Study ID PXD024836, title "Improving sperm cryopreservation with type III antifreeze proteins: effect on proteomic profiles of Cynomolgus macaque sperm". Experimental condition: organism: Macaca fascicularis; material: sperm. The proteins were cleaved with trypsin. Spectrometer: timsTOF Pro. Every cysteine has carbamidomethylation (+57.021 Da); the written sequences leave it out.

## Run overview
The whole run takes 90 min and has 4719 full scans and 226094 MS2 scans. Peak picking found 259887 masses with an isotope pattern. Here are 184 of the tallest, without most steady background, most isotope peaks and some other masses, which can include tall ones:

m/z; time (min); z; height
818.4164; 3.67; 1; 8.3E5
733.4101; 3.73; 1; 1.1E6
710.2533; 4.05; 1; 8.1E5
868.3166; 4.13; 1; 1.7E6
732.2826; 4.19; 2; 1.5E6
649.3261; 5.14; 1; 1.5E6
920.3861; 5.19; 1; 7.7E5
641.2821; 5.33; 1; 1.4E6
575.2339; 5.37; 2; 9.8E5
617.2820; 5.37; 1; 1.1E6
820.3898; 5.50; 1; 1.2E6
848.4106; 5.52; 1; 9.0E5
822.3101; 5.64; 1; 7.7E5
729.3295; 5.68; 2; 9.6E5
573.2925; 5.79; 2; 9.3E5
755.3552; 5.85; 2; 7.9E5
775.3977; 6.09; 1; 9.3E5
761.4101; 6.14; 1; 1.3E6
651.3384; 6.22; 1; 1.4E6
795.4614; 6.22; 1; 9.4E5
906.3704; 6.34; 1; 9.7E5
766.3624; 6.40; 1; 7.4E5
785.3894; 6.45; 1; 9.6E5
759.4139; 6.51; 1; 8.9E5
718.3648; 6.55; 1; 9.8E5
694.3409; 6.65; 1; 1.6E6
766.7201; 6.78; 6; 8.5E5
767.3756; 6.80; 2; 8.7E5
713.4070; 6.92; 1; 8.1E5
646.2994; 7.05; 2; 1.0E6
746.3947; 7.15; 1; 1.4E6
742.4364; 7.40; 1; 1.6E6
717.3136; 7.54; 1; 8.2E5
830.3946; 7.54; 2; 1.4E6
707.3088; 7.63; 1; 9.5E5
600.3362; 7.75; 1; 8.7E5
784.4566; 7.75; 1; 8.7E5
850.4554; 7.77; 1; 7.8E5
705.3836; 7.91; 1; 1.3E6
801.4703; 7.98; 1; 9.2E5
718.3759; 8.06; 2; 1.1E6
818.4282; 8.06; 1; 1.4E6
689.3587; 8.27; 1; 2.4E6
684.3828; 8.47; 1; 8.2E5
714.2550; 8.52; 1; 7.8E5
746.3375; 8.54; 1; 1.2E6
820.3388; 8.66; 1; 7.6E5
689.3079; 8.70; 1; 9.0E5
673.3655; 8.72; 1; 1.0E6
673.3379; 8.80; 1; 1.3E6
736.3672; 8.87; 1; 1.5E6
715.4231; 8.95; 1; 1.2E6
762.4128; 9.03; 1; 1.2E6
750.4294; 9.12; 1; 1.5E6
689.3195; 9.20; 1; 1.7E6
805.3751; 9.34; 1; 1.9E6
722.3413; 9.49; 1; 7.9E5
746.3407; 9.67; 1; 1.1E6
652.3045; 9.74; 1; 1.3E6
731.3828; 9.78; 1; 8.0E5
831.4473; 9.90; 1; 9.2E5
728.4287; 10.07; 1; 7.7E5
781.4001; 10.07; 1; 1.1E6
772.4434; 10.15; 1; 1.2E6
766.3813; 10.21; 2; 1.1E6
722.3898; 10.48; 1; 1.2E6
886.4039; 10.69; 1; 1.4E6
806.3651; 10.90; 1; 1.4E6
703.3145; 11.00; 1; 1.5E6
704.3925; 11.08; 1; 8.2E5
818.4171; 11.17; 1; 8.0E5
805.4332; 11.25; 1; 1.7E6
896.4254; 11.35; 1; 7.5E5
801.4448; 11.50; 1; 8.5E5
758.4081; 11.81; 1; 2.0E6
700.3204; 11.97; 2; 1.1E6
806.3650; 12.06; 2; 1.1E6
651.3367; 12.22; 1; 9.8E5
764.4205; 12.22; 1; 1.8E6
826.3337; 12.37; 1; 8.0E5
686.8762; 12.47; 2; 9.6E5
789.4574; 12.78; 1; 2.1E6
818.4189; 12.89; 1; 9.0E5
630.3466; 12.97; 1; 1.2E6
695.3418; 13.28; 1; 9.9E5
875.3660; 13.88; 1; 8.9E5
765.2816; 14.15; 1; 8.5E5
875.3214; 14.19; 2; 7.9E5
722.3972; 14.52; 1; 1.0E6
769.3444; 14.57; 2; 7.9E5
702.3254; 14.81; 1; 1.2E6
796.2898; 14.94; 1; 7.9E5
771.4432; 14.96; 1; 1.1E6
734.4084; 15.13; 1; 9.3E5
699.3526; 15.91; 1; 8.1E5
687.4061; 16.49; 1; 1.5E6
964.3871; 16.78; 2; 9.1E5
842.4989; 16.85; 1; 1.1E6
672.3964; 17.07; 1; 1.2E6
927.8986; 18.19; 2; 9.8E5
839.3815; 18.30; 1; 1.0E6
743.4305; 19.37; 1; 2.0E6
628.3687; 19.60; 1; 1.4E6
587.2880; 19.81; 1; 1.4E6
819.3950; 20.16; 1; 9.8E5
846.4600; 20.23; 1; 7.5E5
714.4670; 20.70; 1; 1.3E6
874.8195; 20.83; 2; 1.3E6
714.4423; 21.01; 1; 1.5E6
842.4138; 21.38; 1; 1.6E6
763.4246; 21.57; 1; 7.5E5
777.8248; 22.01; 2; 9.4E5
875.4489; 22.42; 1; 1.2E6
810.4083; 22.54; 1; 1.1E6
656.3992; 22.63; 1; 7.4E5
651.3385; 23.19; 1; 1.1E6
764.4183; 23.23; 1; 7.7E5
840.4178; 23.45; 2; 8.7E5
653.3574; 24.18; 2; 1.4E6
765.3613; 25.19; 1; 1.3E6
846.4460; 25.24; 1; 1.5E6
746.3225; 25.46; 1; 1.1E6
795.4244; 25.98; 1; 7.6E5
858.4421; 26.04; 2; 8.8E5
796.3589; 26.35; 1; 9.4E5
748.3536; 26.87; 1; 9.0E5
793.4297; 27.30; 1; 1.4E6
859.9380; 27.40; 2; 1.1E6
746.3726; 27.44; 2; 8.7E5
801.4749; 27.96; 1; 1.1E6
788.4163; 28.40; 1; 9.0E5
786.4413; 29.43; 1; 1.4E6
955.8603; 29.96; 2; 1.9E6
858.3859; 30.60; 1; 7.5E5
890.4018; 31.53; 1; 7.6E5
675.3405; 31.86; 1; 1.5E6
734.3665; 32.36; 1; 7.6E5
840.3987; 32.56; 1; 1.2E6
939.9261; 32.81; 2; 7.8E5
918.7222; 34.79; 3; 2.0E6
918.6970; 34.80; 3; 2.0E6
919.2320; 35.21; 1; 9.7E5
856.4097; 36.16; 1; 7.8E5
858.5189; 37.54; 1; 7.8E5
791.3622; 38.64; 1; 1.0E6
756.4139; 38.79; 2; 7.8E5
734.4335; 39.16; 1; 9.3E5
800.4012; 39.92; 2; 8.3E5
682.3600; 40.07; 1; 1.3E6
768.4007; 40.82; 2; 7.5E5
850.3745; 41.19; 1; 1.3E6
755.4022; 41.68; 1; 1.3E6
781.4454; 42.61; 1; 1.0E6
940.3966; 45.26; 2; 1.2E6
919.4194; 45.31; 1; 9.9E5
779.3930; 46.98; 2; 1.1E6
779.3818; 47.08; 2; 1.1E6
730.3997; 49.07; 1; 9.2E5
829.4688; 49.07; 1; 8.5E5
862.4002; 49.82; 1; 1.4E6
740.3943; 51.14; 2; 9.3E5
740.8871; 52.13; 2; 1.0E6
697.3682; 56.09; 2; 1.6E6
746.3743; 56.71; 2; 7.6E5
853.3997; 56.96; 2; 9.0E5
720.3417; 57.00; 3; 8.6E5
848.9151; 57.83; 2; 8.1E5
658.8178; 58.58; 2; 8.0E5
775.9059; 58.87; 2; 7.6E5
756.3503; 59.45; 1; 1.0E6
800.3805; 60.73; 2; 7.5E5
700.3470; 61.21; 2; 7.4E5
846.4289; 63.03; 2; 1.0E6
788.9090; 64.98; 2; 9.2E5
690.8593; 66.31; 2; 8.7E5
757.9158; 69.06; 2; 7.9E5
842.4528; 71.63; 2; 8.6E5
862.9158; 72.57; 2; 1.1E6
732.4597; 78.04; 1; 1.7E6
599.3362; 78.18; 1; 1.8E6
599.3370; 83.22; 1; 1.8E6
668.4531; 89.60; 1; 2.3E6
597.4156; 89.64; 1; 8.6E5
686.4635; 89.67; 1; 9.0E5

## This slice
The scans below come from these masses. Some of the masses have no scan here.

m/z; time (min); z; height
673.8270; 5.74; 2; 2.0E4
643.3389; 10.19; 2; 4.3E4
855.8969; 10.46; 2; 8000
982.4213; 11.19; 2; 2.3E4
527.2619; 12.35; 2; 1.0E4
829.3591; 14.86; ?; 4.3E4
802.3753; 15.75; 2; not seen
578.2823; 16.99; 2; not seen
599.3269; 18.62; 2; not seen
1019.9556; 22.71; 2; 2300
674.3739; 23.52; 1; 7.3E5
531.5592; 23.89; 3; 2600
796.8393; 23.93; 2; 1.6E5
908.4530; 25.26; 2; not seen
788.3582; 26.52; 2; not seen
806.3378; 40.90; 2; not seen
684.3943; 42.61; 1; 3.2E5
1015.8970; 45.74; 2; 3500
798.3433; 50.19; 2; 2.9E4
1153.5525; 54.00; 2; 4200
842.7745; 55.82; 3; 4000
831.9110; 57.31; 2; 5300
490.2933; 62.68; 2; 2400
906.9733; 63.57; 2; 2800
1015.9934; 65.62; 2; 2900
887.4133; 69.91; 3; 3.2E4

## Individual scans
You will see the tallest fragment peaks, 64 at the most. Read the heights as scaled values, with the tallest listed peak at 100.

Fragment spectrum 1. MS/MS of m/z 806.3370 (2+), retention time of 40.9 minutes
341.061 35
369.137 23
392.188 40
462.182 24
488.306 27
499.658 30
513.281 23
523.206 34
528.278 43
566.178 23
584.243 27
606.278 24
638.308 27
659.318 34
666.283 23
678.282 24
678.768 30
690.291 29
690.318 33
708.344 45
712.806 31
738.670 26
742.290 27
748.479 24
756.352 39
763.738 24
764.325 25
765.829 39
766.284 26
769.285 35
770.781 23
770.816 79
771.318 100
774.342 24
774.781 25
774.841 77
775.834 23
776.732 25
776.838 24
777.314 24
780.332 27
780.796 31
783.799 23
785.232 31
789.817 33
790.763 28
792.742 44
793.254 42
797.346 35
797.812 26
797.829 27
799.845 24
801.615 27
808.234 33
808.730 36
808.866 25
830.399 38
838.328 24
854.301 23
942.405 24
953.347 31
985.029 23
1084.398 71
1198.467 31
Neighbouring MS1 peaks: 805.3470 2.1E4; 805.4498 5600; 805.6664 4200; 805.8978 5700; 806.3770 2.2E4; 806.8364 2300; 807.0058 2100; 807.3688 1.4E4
Assigned peaks: 523.206 is y4+ | 528.278 is b5+ | 659.318 is b6+ | 770.816 is y12++ | 771.318 is y12++ iso1 | 774.342 is b7+ | 797.829 is parent-NH3++ | 838.328 is y6+ | 942.405 is b8-H2O+ | 953.347 is y7+ | 1084.398 is y8+
Shortlist:
1. APM[Oxidation]VIMDWEECSK | 0.90

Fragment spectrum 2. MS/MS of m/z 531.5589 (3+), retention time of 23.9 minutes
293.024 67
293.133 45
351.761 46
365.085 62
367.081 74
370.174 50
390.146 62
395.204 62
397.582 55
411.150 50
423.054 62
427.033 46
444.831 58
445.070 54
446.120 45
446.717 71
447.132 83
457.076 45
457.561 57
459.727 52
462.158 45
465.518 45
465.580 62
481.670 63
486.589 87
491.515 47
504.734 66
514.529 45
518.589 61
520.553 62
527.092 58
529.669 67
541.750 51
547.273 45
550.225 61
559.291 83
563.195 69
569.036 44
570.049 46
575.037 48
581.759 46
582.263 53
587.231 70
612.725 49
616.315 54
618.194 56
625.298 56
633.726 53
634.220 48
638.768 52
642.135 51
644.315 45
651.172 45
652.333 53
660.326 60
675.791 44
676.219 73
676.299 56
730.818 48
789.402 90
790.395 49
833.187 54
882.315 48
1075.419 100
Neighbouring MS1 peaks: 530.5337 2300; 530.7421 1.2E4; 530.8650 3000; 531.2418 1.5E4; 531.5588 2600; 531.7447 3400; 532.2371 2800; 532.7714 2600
Assigned peaks: 395.204 is y6++ | 459.727 is y7++ | 547.273 is y4+ | 581.759 is y9++ | 582.263 is y9++ iso1 | 638.768 is y10-NH3++ | 675.791 is y11++ | 676.299 is y11++ iso1 | 730.818 is y12-H2O++ | 789.402 is y6+
Shortlist:
1. NQGMDEELERDEK | 0.60

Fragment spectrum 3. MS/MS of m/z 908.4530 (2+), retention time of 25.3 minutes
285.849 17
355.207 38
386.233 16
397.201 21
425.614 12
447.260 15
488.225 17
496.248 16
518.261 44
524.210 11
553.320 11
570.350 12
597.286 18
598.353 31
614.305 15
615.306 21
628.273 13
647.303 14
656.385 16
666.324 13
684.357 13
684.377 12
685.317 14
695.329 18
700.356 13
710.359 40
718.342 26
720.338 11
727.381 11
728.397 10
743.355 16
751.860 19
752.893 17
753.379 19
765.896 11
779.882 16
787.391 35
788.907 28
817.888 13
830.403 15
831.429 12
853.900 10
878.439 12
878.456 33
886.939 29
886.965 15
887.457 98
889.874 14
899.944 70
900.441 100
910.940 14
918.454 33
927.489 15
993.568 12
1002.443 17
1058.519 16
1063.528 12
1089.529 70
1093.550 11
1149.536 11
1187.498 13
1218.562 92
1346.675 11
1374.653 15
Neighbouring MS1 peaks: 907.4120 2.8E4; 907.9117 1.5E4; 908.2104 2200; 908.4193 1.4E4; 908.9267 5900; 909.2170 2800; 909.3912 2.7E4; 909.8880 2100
Assigned peaks: 355.207 is y3+ | 518.261 is y4+ | 570.350 is a5+ | 598.353 is b5+ | 647.303 is y5+ | 695.329 is y13++ | 710.359 is b6-NH3+ | 718.342 is y6+ | 727.381 is b6+ | 743.355 is y14-NH3++ | 751.860 is y14++ | 787.391 is y15++ | 831.429 is y7+ | 899.944 is parent-NH3++ | 900.441 is y8-H2O+ | 918.454 is y8+ | 1089.529 is y11+ | 1218.562 is y12+
Shortlist:
1. LEALK[Carbamyl]EGGGSLAEYHAK | 0.90

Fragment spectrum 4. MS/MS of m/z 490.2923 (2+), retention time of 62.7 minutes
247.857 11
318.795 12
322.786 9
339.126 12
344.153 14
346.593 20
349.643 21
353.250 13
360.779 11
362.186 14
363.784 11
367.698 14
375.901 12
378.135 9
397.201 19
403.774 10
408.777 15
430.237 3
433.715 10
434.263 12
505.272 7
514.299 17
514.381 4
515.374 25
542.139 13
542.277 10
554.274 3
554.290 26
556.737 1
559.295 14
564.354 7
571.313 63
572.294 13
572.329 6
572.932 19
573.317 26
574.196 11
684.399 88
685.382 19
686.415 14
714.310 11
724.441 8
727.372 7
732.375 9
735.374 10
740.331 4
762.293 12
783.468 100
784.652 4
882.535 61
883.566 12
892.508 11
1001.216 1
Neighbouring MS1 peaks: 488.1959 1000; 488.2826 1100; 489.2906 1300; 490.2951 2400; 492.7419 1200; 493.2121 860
Assigned peaks: 514.299 is y4+ | 554.290 is y5-NH3+ | 571.313 is y5+ | 684.399 is y6+ | 783.468 is y7+ | 882.535 is y8+
Shortlist:
1. PVVIGPLER | 0.99

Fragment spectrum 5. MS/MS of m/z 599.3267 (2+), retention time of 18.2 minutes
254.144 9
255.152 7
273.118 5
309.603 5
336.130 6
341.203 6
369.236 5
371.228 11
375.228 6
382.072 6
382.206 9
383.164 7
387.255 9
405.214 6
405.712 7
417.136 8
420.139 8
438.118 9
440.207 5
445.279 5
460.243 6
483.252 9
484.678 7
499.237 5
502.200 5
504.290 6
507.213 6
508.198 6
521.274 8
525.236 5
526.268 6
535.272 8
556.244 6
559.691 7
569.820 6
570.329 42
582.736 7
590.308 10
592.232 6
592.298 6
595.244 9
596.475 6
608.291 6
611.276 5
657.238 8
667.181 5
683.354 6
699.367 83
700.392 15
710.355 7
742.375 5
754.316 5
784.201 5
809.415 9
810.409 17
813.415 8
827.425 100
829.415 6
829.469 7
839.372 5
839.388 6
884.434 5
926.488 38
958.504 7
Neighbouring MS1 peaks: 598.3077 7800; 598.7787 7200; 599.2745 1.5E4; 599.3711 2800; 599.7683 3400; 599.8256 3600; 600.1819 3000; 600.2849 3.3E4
Assigned peaks: 254.144 is b3-H2O+ | 371.228 is b4+ | 405.214 is y8-H2O++ | 405.712 is y8-NH3++ | 570.329 is y6+ | 699.367 is y7+ | 742.375 is b8+ | 809.415 is y8-H2O+ | 810.409 is y8-NH3+ | 813.415 is b9+ | 827.425 is y8+ | 926.488 is y9+
Shortlist:
1. GTLVQEGGAPIR | 0.99

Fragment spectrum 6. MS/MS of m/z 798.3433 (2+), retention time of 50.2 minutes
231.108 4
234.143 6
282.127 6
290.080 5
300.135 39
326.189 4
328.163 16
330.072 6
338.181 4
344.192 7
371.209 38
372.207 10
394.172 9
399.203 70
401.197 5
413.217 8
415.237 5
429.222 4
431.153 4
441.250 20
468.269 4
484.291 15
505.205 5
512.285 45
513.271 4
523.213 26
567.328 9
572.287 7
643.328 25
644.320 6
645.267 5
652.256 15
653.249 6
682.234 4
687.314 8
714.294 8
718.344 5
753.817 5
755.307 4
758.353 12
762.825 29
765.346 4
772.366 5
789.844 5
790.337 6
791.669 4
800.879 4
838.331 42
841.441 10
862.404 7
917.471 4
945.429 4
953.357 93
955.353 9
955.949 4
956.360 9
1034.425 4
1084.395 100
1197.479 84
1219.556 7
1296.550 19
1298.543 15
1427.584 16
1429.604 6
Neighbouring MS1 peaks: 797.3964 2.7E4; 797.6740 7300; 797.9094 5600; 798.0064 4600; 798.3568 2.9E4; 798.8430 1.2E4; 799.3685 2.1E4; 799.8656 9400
Relative to scan 1, this peptide measures about 15.99 Da lighter. Shared peaks include scan 1's y4+, y6+, y7+ and y8+. Moved by the same mass, divided by the ion's charge: scan 1's b5+ to 512.285, b6+ to 643.328, b7+ to 758.353, y12++ to 762.825.
Assigned peaks: 234.143 is y2+ | 282.127 is b3-H2O+ | 290.080 is internal-EC | 300.135 is b3+ | 328.163 is internal-PMV | 371.209 is a4+ | 394.172 is y3+ | 399.203 is b4+ | 431.153 is internal-DWE | 441.250 is internal-PMVI | 484.291 is a5+ | 505.205 is y4-H2O+ | 512.285 is b5+ | 523.213 is y4+ | 572.287 is internal-PMVIM | 643.328 is b6+ | 652.256 is y5+ | 687.314 is internal-PMVIMD | 714.294 is y11++ | 753.817 is y12-H2O++ | 758.353 is b7+ | 762.825 is y12++ | 838.331 is y6+ | 953.357 is y7+ | 1084.395 is y8+ | 1197.479 is y9+ | 1296.550 is y10+ | 1427.584 is y11+
Shortlist:
1. APMVIMDWEECSK | 0.99

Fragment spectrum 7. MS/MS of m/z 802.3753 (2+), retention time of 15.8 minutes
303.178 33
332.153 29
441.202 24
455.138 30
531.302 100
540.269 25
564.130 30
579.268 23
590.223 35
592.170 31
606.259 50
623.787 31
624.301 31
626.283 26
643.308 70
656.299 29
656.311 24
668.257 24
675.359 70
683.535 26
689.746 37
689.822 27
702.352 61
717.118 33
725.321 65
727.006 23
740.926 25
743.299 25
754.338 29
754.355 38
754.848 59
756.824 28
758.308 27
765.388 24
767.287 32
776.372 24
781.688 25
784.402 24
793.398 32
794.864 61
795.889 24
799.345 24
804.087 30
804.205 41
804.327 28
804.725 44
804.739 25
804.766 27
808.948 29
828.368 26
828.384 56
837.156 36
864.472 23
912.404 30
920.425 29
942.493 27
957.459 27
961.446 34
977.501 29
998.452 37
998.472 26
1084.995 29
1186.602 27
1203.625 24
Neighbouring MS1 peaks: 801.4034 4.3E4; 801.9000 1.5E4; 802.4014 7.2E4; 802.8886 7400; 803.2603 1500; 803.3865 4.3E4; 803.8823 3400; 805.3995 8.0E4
Assigned peaks: 303.178 is y2+ | 606.259 is b6+ | 623.787 is y12-NH3++ | 626.283 is y6-NH3+ | 643.308 is y6+ | 689.822 is y13++ | 754.355 is y7-NH3+ | 776.372 is b8+ | 828.384 is y8+ | 961.446 is b10+
Shortlist:
1. PGADQHGLGQPGADQR | 0.65

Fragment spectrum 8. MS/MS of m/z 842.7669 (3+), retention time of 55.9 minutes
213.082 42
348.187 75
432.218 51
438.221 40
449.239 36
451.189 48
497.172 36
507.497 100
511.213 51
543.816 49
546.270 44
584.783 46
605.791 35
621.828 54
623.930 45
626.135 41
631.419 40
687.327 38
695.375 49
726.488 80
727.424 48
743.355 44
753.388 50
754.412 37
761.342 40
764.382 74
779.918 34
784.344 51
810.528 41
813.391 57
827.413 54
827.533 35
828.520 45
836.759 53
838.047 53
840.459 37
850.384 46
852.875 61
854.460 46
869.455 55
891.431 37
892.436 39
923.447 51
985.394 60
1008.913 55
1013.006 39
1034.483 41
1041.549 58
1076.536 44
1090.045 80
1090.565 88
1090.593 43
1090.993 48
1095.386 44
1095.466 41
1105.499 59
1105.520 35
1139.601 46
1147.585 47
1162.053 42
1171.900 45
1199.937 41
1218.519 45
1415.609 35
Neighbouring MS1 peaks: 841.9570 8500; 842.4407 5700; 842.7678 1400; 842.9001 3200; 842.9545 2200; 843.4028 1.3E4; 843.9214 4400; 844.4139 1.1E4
Assigned peaks: nothing assigned
Shortlist: unidentified

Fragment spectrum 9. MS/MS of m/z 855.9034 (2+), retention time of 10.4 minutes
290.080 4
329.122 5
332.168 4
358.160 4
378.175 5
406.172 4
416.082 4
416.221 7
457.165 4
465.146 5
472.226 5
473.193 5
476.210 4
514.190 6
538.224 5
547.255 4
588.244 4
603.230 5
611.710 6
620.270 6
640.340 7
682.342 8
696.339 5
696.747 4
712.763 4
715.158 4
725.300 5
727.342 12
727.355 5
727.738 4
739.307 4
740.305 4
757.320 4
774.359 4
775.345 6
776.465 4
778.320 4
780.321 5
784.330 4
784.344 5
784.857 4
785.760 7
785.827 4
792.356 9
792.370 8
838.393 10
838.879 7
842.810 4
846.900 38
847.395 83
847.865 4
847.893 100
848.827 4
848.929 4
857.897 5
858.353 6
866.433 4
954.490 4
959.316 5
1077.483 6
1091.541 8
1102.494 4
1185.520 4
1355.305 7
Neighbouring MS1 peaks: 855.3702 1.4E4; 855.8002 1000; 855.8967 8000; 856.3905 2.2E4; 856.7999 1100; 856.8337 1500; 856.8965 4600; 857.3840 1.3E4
Assigned peaks: 603.230 is b6-NH3+ | 620.270 is b6+ | 640.340 is y5+ | 727.355 is y13++ | 739.307 is b7-H2O+ | 740.305 is b7-NH3+ | 757.320 is b7+ | 846.900 is parent-H2O++ | 847.395 is parent-NH3++ | 847.893 is parent-NH3++ iso1 | 954.490 is y8+ | 1091.541 is y9+ | 1185.520 is b11+
Shortlist:
1. QEFSGAHNTVNIEHK | 0.55

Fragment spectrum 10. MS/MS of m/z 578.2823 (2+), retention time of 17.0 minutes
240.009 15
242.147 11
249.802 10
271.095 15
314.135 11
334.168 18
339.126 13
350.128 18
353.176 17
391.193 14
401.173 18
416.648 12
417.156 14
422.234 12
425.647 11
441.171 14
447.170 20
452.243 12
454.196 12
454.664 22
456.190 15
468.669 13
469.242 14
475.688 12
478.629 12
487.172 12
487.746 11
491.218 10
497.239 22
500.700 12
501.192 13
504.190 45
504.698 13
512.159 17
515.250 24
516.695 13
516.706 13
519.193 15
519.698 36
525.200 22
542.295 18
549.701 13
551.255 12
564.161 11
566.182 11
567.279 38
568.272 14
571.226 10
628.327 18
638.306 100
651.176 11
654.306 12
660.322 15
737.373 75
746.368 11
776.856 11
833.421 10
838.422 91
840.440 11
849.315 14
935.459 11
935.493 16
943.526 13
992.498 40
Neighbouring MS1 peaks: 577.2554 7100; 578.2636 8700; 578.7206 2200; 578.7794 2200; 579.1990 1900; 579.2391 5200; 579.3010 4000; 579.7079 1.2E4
Assigned peaks: 242.147 is internal-VAA | 350.128 is internal-YAD | 401.173 is b4-H2O+ | 487.746 is y10-H2O++ | 567.279 is y5+ | 638.306 is y6+ | 660.322 is b7+ | 737.373 is y7+ | 838.422 is y8+ | 935.493 is y9+ | 992.498 is y10+
Shortlist:
1. YGPTVAAYADK | 0.99

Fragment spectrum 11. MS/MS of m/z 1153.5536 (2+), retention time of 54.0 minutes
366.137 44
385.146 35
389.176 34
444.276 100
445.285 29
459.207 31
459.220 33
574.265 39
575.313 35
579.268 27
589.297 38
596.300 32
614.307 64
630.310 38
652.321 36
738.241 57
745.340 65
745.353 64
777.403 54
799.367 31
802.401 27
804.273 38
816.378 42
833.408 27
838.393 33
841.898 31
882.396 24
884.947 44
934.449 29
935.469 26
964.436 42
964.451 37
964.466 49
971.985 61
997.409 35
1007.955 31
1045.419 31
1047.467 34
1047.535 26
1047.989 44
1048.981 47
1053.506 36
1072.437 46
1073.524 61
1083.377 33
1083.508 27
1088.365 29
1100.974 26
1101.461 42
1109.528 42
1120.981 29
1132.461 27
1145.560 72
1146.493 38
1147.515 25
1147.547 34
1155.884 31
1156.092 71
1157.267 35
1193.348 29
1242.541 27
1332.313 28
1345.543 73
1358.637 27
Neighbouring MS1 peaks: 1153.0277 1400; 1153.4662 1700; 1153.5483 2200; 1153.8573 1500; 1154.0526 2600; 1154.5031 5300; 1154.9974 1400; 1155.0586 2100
Assigned peaks: 444.276 is y4+ | 575.313 is y5+ | 596.300 is b6-H2O+ | 614.307 is b6+ | 745.353 is b7+ | 799.367 is b8-NH3+ | 816.378 is b8+ | 838.393 is y16-NH3++ | 1047.467 is y20++ | 1242.541 is b12-H2O+
Shortlist:
1. VLEGNTMADESLITGEAMPVTK | 0.90

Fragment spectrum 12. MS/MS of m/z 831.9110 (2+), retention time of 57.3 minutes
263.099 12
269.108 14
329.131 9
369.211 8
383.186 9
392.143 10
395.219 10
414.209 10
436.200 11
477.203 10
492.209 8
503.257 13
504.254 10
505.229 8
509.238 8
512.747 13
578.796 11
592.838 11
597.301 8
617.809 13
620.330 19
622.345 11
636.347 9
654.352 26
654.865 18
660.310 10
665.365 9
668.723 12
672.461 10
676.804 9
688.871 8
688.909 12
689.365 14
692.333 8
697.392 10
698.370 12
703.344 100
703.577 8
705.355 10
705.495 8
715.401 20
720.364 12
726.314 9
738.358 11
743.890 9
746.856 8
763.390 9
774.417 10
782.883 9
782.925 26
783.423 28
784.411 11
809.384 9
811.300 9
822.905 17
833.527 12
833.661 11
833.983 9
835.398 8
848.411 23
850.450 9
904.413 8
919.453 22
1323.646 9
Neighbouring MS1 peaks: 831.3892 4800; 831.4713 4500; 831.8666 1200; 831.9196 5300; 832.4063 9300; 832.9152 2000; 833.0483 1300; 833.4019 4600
Assigned peaks: 503.257 is y5+ | 597.301 is y11-H2O++ | 620.330 is b7-H3PO4+ | 654.352 is y13-H3PO4++ | 697.392 is y7-H2O+ | 698.370 is y7-NH3+ | 703.344 is y13++ | 715.401 is y7+ | 738.358 is y14-NH3++ | 746.856 is y14++ | 782.925 is parent-H3PO4++ | 783.423 is parent-H3PO4++ iso1 | 822.905 is parent-H2O++ | 850.450 is b9-H3PO4+
Shortlist:
1. IGSPPS[Phospho]VVMLVGSSPR | 0.70

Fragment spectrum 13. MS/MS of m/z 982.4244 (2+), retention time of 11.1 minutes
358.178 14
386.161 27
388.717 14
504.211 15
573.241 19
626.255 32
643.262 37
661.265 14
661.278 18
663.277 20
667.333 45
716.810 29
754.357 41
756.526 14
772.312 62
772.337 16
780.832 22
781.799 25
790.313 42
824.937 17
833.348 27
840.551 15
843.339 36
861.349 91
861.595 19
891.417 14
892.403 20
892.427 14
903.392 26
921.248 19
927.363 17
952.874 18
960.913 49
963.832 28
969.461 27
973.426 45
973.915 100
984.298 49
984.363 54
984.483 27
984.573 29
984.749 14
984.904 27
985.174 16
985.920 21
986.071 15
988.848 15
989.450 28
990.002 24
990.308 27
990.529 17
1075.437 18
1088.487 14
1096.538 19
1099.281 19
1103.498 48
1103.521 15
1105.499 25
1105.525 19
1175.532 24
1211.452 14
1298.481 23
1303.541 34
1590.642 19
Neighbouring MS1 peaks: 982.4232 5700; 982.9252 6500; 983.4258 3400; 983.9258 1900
Assigned peaks: 386.161 is b5-H2O+ | 643.262 is b7-H2O+ | 661.278 is b7+ | 667.333 is y5+ | 716.810 is y12++ | 754.357 is y6+ | 772.312 is b8-H2O+ | 772.337 is y13-NH3++ | 780.832 is y13++ | 790.313 is b8+ | 843.339 is b9-H2O+ | 861.349 is b9+ | 891.417 is y7+ | 892.427 is y7+ iso1 | 903.392 is y16++ | 973.426 is parent-H2O++ | 973.915 is parent-NH3++ | 1103.498 is y9+
Shortlist:
1. TGSSAQEEAPDHSYESLR | 0.90

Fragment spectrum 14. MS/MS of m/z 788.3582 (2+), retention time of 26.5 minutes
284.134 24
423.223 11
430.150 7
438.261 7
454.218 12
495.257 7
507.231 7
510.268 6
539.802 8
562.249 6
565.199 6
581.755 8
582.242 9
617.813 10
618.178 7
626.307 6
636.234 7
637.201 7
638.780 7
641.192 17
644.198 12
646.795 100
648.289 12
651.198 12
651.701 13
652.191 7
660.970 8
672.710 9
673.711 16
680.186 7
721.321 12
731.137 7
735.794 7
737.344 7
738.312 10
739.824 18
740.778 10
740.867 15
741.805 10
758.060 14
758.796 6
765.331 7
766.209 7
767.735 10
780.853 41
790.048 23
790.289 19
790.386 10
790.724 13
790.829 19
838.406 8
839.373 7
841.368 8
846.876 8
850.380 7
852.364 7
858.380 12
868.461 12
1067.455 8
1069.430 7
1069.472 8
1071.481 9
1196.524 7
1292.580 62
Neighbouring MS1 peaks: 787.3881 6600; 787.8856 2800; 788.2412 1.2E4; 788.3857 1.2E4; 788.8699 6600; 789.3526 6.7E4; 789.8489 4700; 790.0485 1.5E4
Assigned peaks: 284.134 is b2+ | 507.231 is y5+ | 646.795 is y13++ | 737.344 is b6+ | 738.312 is y8+ | 739.824 is y14++ | 838.406 is b7+ | 839.373 is y9+ | 1067.455 is y11+ | 1069.472 is b10+ | 1292.580 is y13+
Shortlist:
1. PWPQLDTGSSESSGK | 0.65

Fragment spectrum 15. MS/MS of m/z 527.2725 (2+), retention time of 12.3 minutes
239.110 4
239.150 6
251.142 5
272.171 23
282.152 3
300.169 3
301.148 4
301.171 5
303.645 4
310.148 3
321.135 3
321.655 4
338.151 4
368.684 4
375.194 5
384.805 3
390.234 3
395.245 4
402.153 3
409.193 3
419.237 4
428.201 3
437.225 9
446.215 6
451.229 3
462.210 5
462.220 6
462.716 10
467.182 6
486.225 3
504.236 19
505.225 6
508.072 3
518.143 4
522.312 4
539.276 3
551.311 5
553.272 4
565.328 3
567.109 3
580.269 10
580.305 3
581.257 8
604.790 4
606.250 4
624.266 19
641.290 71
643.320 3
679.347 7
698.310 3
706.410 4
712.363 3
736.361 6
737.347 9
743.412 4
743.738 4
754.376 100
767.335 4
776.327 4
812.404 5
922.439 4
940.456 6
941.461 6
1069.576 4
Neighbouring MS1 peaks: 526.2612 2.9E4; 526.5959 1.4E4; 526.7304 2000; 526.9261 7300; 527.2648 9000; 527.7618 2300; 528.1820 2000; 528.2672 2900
Assigned peaks: 272.171 is a2+ | 282.152 is b2-H2O+ | 300.169 is b2+ | 368.684 is y6-H2O++ | 375.194 is y3+ | 395.245 is b3-H2O+ | 437.225 is internal-WLH | 462.220 is y7-NH3++ | 467.182 is internal-HEAE | 486.225 is y4-H2O+ | 504.236 is y4+ | 624.266 is y5-NH3+ | 641.290 is y5+ | 679.347 is b5+ | 736.361 is y6-H2O+ | 737.347 is y6-NH3+ | 754.376 is y6+ | 922.439 is y7-H2O+ | 940.456 is y7+ | 941.461 is y7+ iso1
Shortlist:
1. LWLHEAER | 0.99

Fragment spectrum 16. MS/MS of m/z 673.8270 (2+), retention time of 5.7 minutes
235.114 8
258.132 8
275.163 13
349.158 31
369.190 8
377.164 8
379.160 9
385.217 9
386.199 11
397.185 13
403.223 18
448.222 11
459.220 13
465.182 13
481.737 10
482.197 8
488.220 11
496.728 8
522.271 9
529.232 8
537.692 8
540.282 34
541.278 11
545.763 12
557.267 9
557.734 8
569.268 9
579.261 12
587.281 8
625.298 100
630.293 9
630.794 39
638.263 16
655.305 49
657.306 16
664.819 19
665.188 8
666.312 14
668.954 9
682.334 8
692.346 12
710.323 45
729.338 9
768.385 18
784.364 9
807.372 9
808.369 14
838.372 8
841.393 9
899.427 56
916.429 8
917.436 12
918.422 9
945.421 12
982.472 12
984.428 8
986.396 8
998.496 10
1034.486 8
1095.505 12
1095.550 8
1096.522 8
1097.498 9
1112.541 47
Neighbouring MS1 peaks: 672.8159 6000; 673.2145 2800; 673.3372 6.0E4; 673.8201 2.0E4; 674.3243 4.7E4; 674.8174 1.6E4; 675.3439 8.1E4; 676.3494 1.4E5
Assigned peaks: 235.114 is b2+ | 275.163 is y2+ | 349.158 is b3+ | 385.217 is y3-H2O+ | 386.199 is y3-NH3+ | 403.223 is y3+ | 448.222 is b4+ | 459.220 is internal-VMID | 522.271 is y4-H2O+ | 540.282 is y4+ | 579.261 is b5+ | 625.298 is y10++ | 655.305 is y5+ | 664.819 is parent-H2O++ | 692.346 is b6+ | 768.385 is y6+ | 807.372 is b7+ | 899.427 is y7+ | 998.496 is y8+ | 1095.505 is y9-NH3+ | 1112.541 is y9+
Shortlist:
1. PHNVMIDHQQK | 0.99

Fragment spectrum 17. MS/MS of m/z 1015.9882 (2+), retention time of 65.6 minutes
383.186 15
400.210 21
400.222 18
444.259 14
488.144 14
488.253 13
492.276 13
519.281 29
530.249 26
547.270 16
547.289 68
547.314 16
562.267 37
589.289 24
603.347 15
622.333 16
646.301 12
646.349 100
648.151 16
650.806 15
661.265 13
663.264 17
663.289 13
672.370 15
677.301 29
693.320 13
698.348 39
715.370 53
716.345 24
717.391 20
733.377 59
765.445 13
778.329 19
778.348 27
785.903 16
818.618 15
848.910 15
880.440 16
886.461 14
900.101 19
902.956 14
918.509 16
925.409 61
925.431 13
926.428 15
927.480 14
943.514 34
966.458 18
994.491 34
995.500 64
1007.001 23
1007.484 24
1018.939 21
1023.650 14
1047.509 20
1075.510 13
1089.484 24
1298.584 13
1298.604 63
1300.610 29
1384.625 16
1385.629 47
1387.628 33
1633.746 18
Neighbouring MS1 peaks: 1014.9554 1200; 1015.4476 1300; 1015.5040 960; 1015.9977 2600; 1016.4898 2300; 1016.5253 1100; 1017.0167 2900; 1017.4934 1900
Assigned peaks: 383.186 is b3-NH3+ | 400.222 is b3+ | 530.249 is b4-NH3+ | 547.289 is b4+ | 562.267 is y4+ | 646.349 is b5+ | 677.301 is y5+ | 693.320 is y11++ | 715.370 is b6-H2O+ | 716.345 is b6-NH3+ | 733.377 is b6+ | 778.348 is y6+ | 880.440 is y14++ | 925.409 is y7+ | 943.514 is b8+ | 1007.001 is parent-H2O++ | 1007.484 is parent-NH3++ | 1298.604 is y10+ | 1385.629 is y11+
Shortlist:
1. [Carbamyl]-VEKFVSPLYFTDCNLR | 0.70
2. VEK[Carbamyl]FVSPLYFTDCNLR | 0.15

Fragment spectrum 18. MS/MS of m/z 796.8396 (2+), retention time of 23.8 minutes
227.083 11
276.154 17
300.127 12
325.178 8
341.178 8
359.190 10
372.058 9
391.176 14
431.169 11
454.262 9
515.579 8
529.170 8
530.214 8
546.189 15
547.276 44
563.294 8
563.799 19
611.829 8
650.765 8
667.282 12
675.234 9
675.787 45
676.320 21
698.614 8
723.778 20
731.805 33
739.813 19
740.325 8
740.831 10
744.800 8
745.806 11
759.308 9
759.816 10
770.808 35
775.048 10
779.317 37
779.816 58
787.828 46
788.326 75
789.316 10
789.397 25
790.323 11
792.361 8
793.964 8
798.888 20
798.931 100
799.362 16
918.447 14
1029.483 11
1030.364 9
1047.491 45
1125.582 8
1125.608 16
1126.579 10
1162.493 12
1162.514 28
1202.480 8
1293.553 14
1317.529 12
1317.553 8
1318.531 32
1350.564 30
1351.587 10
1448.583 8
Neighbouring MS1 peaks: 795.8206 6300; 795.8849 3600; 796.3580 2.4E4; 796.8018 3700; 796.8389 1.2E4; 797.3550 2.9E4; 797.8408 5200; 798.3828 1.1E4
Assigned peaks: 276.154 is y2+ | 300.127 is b3+ | 391.176 is y3+ | 431.169 is b4+ | 529.170 is b5-NH3+ | 530.214 is internal-ERDE | 546.189 is b5+ | 547.276 is y4+ | 650.765 is b11-NH3++ | 667.282 is y11-NH3++ | 675.234 is b6+ | 675.787 is y11++ | 676.320 is y5+ | 723.778 is b12++ | 739.813 is y12++ | 787.828 is parent-H2O++ | 788.326 is parent-NH3++ | 789.397 is y6+ | 918.447 is y7+ | 1029.483 is y8-H2O+ | 1047.491 is y8+ | 1162.514 is y9+ | 1202.480 is b10+ | 1293.553 is y10+ | 1317.529 is b11+ | 1350.564 is y11+
Shortlist:
1. NQGMDEELERDEK | 0.99

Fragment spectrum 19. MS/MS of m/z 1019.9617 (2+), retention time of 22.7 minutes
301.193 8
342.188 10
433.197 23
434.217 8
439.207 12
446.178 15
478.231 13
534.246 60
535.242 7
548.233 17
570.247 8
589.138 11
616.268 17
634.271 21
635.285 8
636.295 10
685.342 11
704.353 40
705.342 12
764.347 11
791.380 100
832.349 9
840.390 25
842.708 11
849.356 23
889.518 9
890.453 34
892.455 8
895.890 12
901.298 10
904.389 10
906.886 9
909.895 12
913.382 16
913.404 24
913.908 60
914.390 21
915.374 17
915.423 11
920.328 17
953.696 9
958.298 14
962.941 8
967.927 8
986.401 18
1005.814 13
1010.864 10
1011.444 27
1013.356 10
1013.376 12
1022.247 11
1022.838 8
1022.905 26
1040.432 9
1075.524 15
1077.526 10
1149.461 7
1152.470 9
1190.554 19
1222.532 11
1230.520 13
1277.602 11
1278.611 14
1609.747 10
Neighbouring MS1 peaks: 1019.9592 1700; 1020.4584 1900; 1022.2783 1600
Assigned peaks: 433.197 is y3+ | 534.246 is y4+ | 616.268 is b5-H2O+ | 634.271 is b5+ | 704.353 is y6+ | 791.380 is y7+ | 832.349 is b7-NH3+ | 840.390 is y15-H2O++ | 849.356 is b7+ | 890.453 is y8+ | 904.389 is y16-H2O++ | 913.404 is y16++ | 962.941 is y17++ | 1011.444 is parent-NH3++ | 1075.524 is y10+ | 1149.461 is b10+ | 1190.554 is y11+ | 1230.520 is b11-H2O+ | 1277.602 is y12+ | 1278.611 is y12+ iso1
Shortlist:
1. NVQYEQSDGQVSGLTEER | 0.99

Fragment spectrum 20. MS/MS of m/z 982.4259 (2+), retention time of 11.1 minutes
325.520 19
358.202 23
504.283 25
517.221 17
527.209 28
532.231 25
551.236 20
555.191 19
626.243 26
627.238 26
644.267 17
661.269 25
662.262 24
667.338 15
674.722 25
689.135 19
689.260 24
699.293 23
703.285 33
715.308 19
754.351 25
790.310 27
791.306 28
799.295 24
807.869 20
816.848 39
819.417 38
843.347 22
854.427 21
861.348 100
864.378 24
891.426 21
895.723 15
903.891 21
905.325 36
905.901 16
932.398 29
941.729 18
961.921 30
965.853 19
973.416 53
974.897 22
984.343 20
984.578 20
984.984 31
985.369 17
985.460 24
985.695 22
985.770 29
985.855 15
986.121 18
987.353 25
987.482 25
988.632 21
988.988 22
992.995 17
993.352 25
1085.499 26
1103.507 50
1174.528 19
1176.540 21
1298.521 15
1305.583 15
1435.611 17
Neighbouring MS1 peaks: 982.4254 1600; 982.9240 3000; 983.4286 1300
The same precursor as scan 13 and at about the same time. The peaks in common include scan 13's b7+, b8+, b9+, y5+, y6+, y7+ and y9+.
Assigned peaks: 358.202 is y3-NH3+ | 504.283 is y4+ | 532.231 is b6+ | 661.269 is b7+ | 667.338 is y5+ | 754.351 is y6+ | 790.310 is b8+ | 807.869 is y14-NH3++ | 843.347 is b9-H2O+ | 861.348 is b9+ | 891.426 is y7+ | 973.416 is parent-H2O++ | 1085.499 is y9-H2O+ | 1103.507 is y9+ | 1174.528 is y10+
Shortlist:
1. TGSSAQEEAPDHSYESLR | 0.85

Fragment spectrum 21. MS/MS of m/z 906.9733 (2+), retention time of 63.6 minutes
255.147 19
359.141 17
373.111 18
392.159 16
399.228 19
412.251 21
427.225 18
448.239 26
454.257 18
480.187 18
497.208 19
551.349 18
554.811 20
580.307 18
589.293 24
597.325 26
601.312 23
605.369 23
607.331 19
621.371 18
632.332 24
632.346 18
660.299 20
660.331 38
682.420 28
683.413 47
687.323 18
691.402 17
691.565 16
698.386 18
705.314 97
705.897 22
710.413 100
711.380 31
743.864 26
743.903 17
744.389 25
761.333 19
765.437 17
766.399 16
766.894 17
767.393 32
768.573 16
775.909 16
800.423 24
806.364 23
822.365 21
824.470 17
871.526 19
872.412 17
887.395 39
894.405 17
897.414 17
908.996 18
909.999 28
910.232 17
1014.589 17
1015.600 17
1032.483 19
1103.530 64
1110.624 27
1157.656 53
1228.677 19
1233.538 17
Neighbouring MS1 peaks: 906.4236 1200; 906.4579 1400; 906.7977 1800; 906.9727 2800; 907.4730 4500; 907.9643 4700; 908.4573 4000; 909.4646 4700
Assigned peaks: 412.251 is b4+ | 448.239 is y4+ | 580.307 is b7-NH3+ | 597.325 is b7+ | 682.420 is a8+ | 705.314 is y6+ | 710.413 is b8+ | 806.364 is y7+ | 1103.530 is y10+
Shortlist:
1. QAVLGAGLPISTPCTTIN | 0.70

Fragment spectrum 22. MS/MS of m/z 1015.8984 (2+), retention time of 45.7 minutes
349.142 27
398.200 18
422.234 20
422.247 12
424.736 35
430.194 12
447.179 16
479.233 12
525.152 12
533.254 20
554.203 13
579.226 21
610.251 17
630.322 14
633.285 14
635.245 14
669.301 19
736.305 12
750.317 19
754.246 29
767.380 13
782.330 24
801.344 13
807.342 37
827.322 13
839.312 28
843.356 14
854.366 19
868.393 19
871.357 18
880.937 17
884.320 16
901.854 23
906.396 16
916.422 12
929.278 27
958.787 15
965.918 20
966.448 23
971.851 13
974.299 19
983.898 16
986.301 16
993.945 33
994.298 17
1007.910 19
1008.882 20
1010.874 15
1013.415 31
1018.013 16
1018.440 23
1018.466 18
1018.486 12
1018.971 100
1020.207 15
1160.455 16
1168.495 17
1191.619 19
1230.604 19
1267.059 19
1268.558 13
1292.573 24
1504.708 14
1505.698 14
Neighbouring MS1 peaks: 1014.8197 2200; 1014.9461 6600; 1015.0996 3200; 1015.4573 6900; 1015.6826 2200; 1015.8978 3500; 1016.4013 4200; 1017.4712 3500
Assigned peaks: 736.305 is y6+ | 827.322 is y13++ | 843.356 is a7+ | 871.357 is b7+ | 983.898 is parent-CH4SO++ | 1013.415 is y8+ | 1160.455 is y9+
Shortlist:
1. ETFCYVAM[Oxidation]NYEEEMAK | 0.90

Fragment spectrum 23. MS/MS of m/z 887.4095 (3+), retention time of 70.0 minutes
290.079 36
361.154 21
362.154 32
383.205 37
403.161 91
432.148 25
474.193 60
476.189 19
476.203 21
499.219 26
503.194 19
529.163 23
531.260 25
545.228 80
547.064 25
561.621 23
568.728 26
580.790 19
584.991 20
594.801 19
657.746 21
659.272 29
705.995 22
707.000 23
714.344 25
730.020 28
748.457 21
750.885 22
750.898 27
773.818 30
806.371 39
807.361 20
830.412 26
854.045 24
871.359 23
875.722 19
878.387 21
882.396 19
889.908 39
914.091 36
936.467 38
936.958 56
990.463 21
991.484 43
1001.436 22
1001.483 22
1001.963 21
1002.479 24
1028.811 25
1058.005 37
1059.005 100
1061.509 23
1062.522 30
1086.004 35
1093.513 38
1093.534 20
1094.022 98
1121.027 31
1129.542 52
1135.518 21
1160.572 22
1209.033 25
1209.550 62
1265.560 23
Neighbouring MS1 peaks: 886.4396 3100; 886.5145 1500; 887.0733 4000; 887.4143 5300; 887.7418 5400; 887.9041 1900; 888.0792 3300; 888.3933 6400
Assigned peaks: 403.161 is b3+ | 432.148 is internal-ECAA | 474.193 is b4+ | 531.260 is y8++ | 545.228 is b5+ | 580.790 is y9++ | 659.272 is b6+ | 806.371 is y20+++ | 936.467 is y15++ | 990.463 is y7+ | 1001.436 is b9+ | 1058.005 is y17++ | 1061.509 is y8+ | 1062.522 is y8+ iso1 | 1093.534 is y18++ | 1160.572 is y9+ | 1209.033 is y20++
Shortlist:
1. LECAANEVNCPLQVALECLYHR via the M+1 peak | 0.75

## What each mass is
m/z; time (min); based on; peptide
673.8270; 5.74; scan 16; PHNVMIDHQQK
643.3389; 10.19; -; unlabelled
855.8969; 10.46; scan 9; QEFSGAHNTVNIEHK (uncertain)
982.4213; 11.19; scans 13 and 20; TGSSAQEEAPDHSYESLR
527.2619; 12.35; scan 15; LWLHEAER
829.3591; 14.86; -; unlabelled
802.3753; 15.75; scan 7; PGADQHGLGQPGADQR (uncertain)
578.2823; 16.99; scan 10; YGPTVAAYADK
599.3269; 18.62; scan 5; GTLVQEGGAPIR
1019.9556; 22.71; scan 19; NVQYEQSDGQVSGLTEER
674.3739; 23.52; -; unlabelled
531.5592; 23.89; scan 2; NQGMDEELERDEK (uncertain)
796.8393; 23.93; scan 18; NQGMDEELERDEK
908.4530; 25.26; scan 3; LEALK[Carbamyl]EGGGSLAEYHAK
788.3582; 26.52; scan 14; PWPQLDTGSSESSGK (uncertain)
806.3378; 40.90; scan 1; APM[Oxidation]VIMDWEECSK
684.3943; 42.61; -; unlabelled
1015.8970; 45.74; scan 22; ETFCYVAM[Oxidation]NYEEEMAK
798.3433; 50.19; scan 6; APMVIMDWEECSK
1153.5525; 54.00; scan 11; VLEGNTMADESLITGEAMPVTK
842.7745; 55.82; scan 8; unlabelled
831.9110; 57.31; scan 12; IGSPPS[Phospho]VVMLVGSSPR (uncertain)
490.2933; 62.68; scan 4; PVVIGPLER
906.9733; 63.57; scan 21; QAVLGAGLPISTPCTTIN (uncertain)
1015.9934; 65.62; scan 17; [Carbamyl]-VEKFVSPLYFTDCNLR (site uncertain)
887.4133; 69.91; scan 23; LECAANEVNCPLQVALECLYHR via the M+1 peak (uncertain)